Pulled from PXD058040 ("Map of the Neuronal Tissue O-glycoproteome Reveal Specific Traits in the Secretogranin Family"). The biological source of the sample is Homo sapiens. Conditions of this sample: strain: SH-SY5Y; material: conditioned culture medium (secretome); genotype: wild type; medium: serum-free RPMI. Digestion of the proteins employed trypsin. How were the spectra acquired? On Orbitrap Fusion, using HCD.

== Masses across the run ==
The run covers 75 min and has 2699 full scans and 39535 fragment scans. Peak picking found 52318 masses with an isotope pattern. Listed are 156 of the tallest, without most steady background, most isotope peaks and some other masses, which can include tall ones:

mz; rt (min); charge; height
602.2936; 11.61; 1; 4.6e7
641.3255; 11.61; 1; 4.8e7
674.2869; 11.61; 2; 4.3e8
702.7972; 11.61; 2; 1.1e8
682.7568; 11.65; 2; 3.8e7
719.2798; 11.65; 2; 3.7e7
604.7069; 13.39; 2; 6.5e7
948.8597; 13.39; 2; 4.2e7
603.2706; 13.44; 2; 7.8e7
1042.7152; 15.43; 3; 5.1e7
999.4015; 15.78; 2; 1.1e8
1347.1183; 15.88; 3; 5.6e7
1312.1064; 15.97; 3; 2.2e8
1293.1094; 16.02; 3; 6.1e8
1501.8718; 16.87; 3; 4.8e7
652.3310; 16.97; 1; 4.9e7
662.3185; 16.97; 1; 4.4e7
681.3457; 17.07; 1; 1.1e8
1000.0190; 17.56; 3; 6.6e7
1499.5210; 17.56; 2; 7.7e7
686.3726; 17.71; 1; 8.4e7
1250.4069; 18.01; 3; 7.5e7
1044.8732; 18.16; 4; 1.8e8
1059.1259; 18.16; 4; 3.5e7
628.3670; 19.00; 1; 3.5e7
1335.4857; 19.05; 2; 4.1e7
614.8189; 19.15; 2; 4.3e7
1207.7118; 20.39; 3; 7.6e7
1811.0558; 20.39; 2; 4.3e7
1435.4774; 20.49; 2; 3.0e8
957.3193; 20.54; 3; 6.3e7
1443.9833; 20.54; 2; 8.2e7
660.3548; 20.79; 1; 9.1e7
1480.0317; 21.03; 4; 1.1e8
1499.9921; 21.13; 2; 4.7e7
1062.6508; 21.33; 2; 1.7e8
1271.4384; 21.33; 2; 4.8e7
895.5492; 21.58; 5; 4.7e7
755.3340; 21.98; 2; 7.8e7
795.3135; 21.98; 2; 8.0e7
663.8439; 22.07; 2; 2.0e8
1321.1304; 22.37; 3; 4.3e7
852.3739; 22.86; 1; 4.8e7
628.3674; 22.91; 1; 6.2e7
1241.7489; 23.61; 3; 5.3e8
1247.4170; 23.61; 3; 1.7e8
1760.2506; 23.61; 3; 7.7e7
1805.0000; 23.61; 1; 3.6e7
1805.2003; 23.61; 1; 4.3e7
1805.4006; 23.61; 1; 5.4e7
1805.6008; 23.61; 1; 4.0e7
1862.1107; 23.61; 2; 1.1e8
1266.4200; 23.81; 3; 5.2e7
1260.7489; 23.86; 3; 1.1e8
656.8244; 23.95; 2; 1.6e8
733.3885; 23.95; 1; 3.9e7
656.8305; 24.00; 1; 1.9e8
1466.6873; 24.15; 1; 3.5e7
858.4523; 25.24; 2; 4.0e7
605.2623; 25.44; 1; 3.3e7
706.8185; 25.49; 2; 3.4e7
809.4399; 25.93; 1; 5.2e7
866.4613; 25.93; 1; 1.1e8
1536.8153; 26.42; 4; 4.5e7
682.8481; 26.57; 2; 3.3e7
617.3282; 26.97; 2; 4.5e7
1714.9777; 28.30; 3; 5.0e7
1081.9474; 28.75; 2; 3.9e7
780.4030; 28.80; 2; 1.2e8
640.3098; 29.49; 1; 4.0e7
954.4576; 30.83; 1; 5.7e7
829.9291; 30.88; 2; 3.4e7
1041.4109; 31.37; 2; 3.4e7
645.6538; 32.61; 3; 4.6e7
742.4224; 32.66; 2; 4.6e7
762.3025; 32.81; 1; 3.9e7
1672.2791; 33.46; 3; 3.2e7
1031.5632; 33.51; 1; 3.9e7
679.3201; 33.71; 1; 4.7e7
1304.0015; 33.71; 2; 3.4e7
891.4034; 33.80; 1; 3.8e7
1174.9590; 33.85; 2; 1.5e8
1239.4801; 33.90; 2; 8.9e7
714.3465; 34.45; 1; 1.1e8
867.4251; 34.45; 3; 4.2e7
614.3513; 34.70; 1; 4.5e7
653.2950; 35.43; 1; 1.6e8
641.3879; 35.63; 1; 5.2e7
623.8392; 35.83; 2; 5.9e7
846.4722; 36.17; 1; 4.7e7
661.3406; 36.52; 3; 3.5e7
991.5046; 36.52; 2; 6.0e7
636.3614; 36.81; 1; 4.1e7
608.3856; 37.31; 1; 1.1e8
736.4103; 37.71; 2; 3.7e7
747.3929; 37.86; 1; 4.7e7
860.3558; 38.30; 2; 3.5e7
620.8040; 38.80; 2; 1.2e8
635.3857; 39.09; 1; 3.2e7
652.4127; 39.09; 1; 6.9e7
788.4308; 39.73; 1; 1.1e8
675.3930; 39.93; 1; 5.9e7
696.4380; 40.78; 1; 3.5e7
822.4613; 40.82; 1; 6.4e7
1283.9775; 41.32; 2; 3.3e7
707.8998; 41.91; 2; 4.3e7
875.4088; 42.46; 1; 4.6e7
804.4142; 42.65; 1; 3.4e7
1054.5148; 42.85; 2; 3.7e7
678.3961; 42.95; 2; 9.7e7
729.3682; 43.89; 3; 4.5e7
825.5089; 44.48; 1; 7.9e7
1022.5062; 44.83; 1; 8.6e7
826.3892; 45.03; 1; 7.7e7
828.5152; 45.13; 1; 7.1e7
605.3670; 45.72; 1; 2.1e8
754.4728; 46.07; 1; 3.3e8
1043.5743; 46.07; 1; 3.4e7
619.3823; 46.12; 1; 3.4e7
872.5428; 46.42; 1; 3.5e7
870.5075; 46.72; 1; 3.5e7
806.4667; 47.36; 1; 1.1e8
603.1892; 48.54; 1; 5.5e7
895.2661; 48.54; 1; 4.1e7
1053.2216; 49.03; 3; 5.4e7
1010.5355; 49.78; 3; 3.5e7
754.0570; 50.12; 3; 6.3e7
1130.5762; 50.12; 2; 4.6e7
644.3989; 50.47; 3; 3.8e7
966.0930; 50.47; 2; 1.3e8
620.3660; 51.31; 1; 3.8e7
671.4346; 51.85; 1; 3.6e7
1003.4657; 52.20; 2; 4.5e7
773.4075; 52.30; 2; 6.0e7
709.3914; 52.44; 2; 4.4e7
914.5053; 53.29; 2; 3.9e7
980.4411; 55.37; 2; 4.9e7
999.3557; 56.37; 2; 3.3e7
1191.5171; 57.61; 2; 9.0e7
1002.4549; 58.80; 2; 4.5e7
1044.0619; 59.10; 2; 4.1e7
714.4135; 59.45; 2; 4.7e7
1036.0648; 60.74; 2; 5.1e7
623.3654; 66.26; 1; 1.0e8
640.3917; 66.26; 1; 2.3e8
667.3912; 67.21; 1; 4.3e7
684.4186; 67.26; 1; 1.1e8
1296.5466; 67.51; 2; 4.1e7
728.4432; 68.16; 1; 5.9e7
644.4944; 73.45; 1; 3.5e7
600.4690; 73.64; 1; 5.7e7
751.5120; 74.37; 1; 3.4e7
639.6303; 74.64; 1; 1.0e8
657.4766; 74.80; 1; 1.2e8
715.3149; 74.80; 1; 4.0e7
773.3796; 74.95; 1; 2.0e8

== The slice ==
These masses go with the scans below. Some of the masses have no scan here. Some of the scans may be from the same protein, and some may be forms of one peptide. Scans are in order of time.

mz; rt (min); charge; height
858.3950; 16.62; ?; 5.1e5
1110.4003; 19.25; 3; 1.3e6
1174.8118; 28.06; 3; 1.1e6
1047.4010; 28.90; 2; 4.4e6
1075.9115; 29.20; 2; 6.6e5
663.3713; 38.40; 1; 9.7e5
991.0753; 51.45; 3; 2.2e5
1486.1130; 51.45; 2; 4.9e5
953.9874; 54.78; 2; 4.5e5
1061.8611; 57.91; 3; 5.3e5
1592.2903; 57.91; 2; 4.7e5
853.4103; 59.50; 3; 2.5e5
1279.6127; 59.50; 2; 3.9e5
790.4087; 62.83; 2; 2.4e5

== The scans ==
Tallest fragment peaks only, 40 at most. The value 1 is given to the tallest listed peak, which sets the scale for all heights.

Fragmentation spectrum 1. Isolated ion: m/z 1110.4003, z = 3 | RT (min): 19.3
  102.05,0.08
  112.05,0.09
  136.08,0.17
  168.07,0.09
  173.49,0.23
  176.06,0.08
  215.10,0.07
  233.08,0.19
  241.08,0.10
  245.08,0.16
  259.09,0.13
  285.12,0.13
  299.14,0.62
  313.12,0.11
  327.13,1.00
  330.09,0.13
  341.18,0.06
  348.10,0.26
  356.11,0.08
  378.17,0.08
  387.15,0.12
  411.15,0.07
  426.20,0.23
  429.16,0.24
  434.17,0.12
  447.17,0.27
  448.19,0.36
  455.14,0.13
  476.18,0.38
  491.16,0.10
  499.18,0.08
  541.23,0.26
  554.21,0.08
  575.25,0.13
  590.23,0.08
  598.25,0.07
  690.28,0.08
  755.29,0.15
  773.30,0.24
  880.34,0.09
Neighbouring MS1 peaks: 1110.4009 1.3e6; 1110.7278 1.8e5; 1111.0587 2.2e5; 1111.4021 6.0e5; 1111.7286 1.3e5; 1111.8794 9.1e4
Marked peaks: no ion series assigned
Candidate: unassigned

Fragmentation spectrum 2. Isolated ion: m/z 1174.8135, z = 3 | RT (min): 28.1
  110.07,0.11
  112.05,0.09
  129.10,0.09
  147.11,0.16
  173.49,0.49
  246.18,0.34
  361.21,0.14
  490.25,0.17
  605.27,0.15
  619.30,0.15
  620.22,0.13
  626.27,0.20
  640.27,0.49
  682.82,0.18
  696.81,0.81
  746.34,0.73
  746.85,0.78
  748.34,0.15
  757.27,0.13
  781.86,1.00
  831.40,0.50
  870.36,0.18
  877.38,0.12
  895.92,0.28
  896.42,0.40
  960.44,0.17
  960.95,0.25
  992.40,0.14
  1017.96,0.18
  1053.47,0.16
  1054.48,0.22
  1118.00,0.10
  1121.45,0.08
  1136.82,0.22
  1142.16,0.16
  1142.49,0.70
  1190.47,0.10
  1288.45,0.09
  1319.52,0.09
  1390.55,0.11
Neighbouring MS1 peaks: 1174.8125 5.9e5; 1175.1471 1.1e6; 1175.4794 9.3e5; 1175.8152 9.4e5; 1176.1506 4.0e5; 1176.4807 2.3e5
Marked peaks:
110.07  imm(H)
619.30  y6
696.81  b11++
746.34  b12++
746.85  b12++ M+1
748.34  y7
1121.45  y20-NH3++
Candidate: WAEYHADIYDKVSGDM[Oxidation]QKQ[Deamidated]GC[Carbamidomethyl]DC[Carbamidomethyl]EC[Carbamidomethyl]LGGGR [20%]; alternatively WAEYHADIYDKVSGDM[Oxidation]Q[Deamidated]KQGC[Carbamidomethyl]DC[Carbamidomethyl]EC[Carbamidomethyl]LGGGR [15%]; alternatively WAEYHADIYDKVSGDM[Oxidation]QKQGC[Carbamidomethyl]DC[Carbamidomethyl]EC[Carbamidomethyl]LGGGR selected as M+1 [10%]
From: 14 kDa phosphohistidine phosphatase (PHPT1, Q9NRX4), if the peptide is right

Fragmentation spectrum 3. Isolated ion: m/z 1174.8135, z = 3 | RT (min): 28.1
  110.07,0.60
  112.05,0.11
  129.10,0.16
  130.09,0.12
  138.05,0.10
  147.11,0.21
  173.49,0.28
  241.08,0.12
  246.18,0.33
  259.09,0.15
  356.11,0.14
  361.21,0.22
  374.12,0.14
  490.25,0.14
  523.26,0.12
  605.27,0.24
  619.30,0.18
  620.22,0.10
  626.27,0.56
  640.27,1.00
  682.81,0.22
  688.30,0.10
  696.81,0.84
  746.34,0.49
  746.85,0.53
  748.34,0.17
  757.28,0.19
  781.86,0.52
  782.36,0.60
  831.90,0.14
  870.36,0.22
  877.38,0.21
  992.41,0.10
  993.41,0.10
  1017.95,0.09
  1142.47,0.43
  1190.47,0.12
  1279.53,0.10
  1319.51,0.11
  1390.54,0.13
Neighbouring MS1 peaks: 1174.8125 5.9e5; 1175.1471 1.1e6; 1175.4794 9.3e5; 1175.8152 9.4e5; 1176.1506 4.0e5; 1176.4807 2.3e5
Marked peaks:
110.07  imm(H)
619.30  y6
688.30  b11-NH3++
696.81  b11++
746.34  b12++
746.85  b12++ M+1
748.34  y7
Candidate: WAEYHADIYDKVSGDM[Oxidation]QKQ[Deamidated]GC[Carbamidomethyl]DC[Carbamidomethyl]EC[Carbamidomethyl]LGGGR [20%]; alternatively WAEYHADIYDKVSGDM[Oxidation]Q[Deamidated]KQGC[Carbamidomethyl]DC[Carbamidomethyl]EC[Carbamidomethyl]LGGGR [15%]; alternatively WAEYHADIYDKVSGDM[Oxidation]QKQGC[Carbamidomethyl]DC[Carbamidomethyl]EC[Carbamidomethyl]LGGGR selected as M+1 [10%]
From: 14 kDa phosphohistidine phosphatase (PHPT1, Q9NRX4), if the peptide is right

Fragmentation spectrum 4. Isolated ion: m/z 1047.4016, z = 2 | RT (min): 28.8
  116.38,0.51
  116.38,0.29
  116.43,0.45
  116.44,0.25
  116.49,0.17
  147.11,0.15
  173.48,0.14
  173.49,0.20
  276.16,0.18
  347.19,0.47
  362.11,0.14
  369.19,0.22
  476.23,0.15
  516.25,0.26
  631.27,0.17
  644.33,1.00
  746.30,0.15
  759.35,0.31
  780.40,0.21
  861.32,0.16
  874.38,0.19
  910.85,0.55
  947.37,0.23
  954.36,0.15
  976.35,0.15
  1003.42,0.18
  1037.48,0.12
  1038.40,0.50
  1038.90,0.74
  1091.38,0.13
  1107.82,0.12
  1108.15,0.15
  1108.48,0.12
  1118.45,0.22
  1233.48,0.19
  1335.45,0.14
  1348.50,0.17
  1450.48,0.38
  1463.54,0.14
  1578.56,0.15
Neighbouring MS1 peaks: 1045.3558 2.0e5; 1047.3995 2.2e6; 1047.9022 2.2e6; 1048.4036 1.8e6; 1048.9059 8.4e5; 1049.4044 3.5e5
Marked peaks:
147.11  y1
276.16  y2
347.19  y3
369.19  b3-H2O
476.23  y4
516.25  b4
631.27  b5
644.33  y6
746.30  b6
759.35  y7
861.32  b7
874.38  y8
910.85  y16++
954.36  y17++
976.35  b8
1003.42  y9
1038.40  parent-H2O++
1038.90  parent-NH3++
1091.38  b9
1118.45  y10
1233.48  y11
1335.45  b11
1348.50  y12
1450.48  b12
1463.54  y13
1578.56  y14
Candidate: WSLEDDDDDEDDPAEAEK [99%]
From: Probable ATP-dependent RNA helicase DDX46 (DDX46, Q7L014)

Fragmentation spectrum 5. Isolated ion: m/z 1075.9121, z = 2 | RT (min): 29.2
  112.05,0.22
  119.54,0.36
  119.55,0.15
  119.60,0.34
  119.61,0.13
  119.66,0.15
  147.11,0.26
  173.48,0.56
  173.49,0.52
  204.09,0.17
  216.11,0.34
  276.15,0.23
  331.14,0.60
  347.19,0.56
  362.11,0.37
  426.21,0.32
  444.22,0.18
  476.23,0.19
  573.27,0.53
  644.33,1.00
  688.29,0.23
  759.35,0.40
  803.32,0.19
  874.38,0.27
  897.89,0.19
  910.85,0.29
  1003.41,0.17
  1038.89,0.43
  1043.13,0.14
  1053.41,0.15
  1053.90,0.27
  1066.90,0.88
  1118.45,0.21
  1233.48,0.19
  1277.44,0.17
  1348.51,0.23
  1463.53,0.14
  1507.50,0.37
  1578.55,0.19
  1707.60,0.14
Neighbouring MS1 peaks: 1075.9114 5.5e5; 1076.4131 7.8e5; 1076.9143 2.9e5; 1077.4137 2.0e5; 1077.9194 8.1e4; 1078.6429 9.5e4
Relative to scan 4, this peptide measures about 57.02 Da heavier. The peaks in common include scan 4's y8, y9, y10, y11, y12, y13, y14 and y16++. Shifted by that mass: scan 4's b4 to 573.27, b5 to 688.29, b6 to 803.32, b12 to 1507.50.
Marked peaks:
147.11  y1
216.11  a1
276.15  y2
331.14  b2
347.19  y3
426.21  b3-H2O
444.22  b3
476.23  y4
573.27  b4
644.33  y6
688.29  b5
759.35  y7
803.32  b6
874.38  y8
910.85  y16++
1003.41  y9
1066.90  parent-H2O++
1118.45  y10
1233.48  y11
1277.44  b10
1348.51  y12
1463.53  y13
1507.50  b12
1578.55  y14
1707.60  y15
Candidate: [Carbamidomethyl]-WSLEDDDDDEDDPAEAEK [70%]
From: Probable ATP-dependent RNA helicase DDX46 (DDX46, Q7L014), if the peptide is right

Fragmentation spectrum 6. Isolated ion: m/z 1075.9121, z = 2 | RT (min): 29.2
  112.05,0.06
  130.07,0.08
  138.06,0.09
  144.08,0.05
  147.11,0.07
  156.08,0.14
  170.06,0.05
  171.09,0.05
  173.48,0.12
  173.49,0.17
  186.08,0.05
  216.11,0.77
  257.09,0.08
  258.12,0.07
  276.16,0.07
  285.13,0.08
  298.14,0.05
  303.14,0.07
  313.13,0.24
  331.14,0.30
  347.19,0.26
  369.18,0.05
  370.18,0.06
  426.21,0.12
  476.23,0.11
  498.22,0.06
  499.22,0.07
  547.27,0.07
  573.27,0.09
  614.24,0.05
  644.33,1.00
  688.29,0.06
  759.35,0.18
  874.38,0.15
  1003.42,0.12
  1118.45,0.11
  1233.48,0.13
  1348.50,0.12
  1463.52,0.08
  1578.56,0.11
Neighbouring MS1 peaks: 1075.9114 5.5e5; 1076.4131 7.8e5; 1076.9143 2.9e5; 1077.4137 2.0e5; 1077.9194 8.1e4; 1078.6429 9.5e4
Compared with scan 4, the neutral mass is about 57.02 Da heavier. Recurring here: that scan's y7, y8, y9, y10, y11, y12, y13 and y14. Moved by the same mass: that scan's b4 to 573.27, b5 to 688.29.
Marked peaks:
147.11  y1
216.11  a1
276.16  y2
298.14  PAE internal
303.14  a2
313.13  b2-H2O
331.14  b2
347.19  y3
369.18  PAEA internal
426.21  b3-H2O
476.23  y4
498.22  PAEAE internal
547.27  y5
573.27  b4
644.33  y6
688.29  b5
759.35  y7
874.38  y8
1003.42  y9
1118.45  y10
1233.48  y11
1348.50  y12
1463.52  y13
1578.56  y14
Candidate: [Carbamidomethyl]-WSLEDDDDDEDDPAEAEK [70%]
From: Probable ATP-dependent RNA helicase DDX46 (DDX46, Q7L014), if the peptide is right

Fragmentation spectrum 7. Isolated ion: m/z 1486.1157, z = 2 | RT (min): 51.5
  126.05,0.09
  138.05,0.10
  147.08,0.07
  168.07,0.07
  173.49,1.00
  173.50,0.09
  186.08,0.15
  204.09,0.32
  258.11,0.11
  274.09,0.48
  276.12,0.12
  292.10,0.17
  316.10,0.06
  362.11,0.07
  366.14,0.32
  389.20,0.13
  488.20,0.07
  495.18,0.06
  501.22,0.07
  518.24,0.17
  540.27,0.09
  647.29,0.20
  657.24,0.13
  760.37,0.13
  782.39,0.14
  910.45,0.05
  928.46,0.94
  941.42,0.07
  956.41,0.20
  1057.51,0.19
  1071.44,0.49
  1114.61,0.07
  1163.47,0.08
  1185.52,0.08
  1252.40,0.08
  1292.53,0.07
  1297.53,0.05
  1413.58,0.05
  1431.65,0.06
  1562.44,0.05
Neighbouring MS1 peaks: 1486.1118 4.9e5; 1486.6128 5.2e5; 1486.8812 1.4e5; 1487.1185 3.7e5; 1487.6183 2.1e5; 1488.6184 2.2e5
Marked peaks:
147.08  y1
258.11  y2-H2O
276.12  y2
389.20  y3
501.22  y4-NH3
518.24  y4
540.27  PALEE internal
647.29  y5
760.37  y6
910.45  y8-H2O
928.46  y8
956.41  b7
1057.51  y9
1071.44  b8
1297.53  b10
1413.58  y12-NH3
Candidate: LPEWDEWDPEDEEDEEPALEELEQ [90%]
From: ADP-ribosylation factor-like protein 10 (ARL10, Q8N8L6)

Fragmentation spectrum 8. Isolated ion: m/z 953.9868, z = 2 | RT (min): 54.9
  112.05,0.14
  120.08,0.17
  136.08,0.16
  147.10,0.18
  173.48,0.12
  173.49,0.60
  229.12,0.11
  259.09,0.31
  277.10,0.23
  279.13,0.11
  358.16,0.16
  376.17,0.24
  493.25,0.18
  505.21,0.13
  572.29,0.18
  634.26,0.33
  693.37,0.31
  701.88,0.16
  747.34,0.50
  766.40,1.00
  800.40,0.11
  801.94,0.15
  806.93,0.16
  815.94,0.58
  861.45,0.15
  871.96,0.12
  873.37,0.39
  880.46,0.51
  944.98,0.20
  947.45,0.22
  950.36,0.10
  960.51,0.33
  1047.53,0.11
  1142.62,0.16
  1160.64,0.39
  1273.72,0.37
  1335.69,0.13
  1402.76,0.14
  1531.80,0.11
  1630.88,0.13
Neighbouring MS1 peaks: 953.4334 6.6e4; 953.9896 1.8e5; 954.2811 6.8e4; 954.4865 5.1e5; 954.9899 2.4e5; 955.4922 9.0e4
Marked peaks:
120.08  imm(F)
493.25  y4
572.29  b5
693.37  y6
800.40  b7
880.46  y16-H2O++
944.98  parent-H2O++
1335.69  y12
Candidate: ETDLLLDDSLVSIFGNR [90%]
From: Peroxiredoxin-5, mitochondrial (PRDX5, P30044)

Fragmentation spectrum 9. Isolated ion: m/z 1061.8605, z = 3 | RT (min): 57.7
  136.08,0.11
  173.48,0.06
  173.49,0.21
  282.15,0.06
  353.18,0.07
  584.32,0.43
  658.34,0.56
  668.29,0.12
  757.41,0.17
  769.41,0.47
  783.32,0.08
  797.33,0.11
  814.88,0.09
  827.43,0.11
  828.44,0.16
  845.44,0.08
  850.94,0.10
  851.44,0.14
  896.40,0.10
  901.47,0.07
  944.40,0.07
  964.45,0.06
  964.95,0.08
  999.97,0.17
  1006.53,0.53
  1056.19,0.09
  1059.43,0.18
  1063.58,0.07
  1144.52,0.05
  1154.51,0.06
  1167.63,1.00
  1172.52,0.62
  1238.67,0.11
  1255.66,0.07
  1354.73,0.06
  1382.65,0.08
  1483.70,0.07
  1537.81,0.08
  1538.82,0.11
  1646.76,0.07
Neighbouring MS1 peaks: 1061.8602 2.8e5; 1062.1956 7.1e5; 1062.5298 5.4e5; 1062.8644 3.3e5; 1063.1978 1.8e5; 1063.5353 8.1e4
Marked peaks:
136.08  imm(Y)
584.32  y11++
658.34  y6
668.29  b5
757.41  y7
769.41  y15++
797.33  b6
828.44  y8
850.94  y16++
851.44  y16++ M+1
901.47  y17++
944.40  b7
1006.53  y19++
1056.19  parent-NH3+++
1059.43  b8
1144.52  a9
1154.51  b9-H2O
1167.63  y11
1172.52  b9
1238.67  y12
1382.65  b11
1483.70  b12
1537.81  y15
1538.82  y15 M+1
1646.76  b13
Candidate: YEFDIEFDIPITYPTTAPEIAVPELDGK [90%]
From: Ubiquitin-fold modifier-conjugating enzyme 1 (UFC1, Q9Y3C8)

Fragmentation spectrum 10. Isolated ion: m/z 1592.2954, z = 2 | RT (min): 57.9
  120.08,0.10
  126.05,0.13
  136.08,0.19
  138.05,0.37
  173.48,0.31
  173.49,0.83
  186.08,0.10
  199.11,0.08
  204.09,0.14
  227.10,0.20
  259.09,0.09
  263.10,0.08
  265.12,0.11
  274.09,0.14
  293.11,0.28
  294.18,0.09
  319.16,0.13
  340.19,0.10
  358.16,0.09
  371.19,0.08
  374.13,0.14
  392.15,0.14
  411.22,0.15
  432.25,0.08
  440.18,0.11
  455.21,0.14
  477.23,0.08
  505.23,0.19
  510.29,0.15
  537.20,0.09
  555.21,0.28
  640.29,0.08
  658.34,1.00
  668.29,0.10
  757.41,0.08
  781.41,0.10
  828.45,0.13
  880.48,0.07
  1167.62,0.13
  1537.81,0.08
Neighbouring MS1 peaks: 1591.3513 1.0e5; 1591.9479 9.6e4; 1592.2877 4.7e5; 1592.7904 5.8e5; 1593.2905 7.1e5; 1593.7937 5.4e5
The same neutral mass as scan 9, at another charge and at about the same time. The peaks in common include that scan's b5, y6, y7, y8, y11 and y15.
Marked peaks:
120.08  imm(F)
136.08  imm(Y)
199.11  PT internal
227.10  PE internal
263.10  FD internal
265.12  a2
293.11  b2
319.16  y3
340.19  PEI internal
358.16  DIE internal
371.19  PTTA internal
374.13  EFD-H2O internal
392.15  EFD internal
411.22  APEI internal
432.25  y4
440.18  b3
455.21  PELD internal
505.23  EFDI internal
510.29  PEIAV internal
537.20  b4-H2O
555.21  b4
640.29  a5
658.34  y6
668.29  b5
757.41  y7
828.45  y8
1167.62  y11
1537.81  y15
Candidate: YEFDIEFDIPITYPTTAPEIAVPELDGK [90%]
From: Ubiquitin-fold modifier-conjugating enzyme 1 (UFC1, Q9Y3C8)

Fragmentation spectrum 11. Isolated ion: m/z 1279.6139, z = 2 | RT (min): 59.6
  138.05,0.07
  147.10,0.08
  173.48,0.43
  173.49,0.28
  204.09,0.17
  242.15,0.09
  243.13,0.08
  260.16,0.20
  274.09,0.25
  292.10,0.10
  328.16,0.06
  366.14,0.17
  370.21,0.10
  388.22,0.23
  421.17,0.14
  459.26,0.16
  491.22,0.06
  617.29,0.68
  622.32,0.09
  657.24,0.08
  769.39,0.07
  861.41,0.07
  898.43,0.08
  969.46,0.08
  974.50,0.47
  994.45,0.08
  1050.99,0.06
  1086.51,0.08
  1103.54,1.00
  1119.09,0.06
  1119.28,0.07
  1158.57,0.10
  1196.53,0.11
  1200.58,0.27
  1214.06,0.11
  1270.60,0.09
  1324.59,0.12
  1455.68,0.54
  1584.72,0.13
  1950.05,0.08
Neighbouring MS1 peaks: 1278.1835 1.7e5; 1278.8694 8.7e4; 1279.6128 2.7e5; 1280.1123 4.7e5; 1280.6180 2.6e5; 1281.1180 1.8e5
Marked peaks:
242.15  y2-H2O
243.13  y2-NH3
260.16  y2
328.16  AQQ internal
370.21  y3-H2O
388.22  y3
421.17  b4
459.26  y4
491.22  YAQQ internal
617.29  b6
622.32  y5
769.39  y6
861.41  b8
898.43  y7
974.50  b9
1103.54  b10
1270.60  parent-H2O++
1455.68  y12
1584.72  y13
Candidate: YAGEPVPFIEPPESFEFYAQQL [99%]
From: Leucine-rich PPR motif-containing protein, mitochondrial (LRPPRC, P42704)

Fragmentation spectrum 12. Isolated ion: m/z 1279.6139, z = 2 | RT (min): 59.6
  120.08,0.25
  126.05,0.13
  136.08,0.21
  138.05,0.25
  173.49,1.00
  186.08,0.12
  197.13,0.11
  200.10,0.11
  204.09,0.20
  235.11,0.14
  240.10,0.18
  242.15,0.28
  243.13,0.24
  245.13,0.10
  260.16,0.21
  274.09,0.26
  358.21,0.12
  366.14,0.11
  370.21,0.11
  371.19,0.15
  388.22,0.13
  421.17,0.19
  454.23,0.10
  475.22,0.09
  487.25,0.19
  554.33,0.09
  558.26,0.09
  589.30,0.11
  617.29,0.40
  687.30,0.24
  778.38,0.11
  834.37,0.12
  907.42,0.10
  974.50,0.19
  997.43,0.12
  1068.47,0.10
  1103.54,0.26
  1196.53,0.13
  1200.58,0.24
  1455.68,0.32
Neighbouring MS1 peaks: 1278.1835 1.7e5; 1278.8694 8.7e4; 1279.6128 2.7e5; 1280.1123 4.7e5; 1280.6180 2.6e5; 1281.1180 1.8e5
Same precursor as scan 11 and at about the same time. Recurring here: scan 11's b4, b6, b9, b10, y2, y3 and y12.
Marked peaks:
120.08  imm(F)
136.08  imm(Y)
235.11  b2
242.15  y2-H2O
243.13  y2-NH3
260.16  y2
358.21  PFI internal
370.21  y3-H2O
371.19  y3-NH3
388.22  y3
421.17  b4
487.25  PFIE internal
554.33  PVPFI internal
558.26  PPESF internal
589.30  a6
617.29  b6
687.30  PPESFE internal
974.50  b9
1103.54  b10
1200.58  b11
1455.68  y12
Candidate: YAGEPVPFIEPPESFEFYAQQL [90%]
From: Leucine-rich PPR motif-containing protein, mitochondrial (LRPPRC, P42704)

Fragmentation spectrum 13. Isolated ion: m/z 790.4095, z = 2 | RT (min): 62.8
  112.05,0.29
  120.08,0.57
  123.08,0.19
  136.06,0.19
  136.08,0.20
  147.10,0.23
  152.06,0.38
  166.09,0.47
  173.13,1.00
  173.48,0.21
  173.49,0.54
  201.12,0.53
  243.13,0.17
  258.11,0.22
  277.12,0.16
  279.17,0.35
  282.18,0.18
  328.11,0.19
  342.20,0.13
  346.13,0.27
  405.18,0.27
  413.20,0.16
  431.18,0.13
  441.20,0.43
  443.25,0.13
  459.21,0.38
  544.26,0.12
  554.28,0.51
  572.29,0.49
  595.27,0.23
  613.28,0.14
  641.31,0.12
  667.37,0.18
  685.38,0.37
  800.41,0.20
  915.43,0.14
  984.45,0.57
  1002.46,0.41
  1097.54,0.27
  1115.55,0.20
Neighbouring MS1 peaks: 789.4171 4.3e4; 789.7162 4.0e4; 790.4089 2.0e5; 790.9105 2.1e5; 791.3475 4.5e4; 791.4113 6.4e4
Marked peaks:
120.08  imm(F)
166.09  y1
173.13  SL-CO internal
201.12  SL internal
279.17  y2
328.11  b3-H2O
342.20  DLL internal
346.13  b3
431.18  LDDS internal
441.20  b4-H2O
443.25  TDLL internal
459.21  b4
554.28  b5-H2O
572.29  b5
667.37  b6-H2O
685.38  b6
800.41  b7
915.43  b8
984.45  b9-H2O
1002.46  b9
1097.54  b10-H2O
1115.55  b10
Candidate: ETDLLLDDSLVSIF [99%]
From: Peroxiredoxin-5, mitochondrial (PRDX5, P30044)

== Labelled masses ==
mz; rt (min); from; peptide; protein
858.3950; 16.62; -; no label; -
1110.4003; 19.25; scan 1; no label; -
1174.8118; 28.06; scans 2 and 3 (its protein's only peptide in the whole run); WAEYHADIYDKVSGDM[Oxidation]QKQ[Deamidated]GC[Carbamidomethyl]DC[Carbamidomethyl]EC[Carbamidomethyl]LGGGR (only a guess); PHPT1, if the peptide is right (rests on one peptide)
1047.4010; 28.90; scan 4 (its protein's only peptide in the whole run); WSLEDDDDDEDDPAEAEK; DDX46 (rests on one peptide)
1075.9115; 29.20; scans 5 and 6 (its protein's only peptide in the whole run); [Carbamidomethyl]-WSLEDDDDDEDDPAEAEK (uncertain); DDX46, if the peptide is right (rests on one peptide)
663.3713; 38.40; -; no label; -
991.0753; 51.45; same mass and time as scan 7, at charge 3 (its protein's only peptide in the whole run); LPEWDEWDPEDEEDEEPALEELEQ; ARL10 (rests on one peptide)
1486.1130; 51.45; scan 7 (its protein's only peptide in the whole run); LPEWDEWDPEDEEDEEPALEELEQ; ARL10 (rests on one peptide)
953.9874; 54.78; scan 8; ETDLLLDDSLVSIFGNR; PRDX5
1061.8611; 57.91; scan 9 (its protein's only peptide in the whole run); YEFDIEFDIPITYPTTAPEIAVPELDGK; UFC1 (rests on one peptide)
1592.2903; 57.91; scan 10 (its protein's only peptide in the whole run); YEFDIEFDIPITYPTTAPEIAVPELDGK; UFC1 (rests on one peptide)
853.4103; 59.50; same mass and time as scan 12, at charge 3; YAGEPVPFIEPPESFEFYAQQL; LRPPRC
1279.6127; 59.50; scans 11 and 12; YAGEPVPFIEPPESFEFYAQQL; LRPPRC
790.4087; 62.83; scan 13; ETDLLLDDSLVSIF; PRDX5

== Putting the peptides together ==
- Scans 8 and 13: 2 peptides of Peroxiredoxin-5, mitochondrial (PRDX5, P30044). These scans cover residues 160-176 of its 214 residues.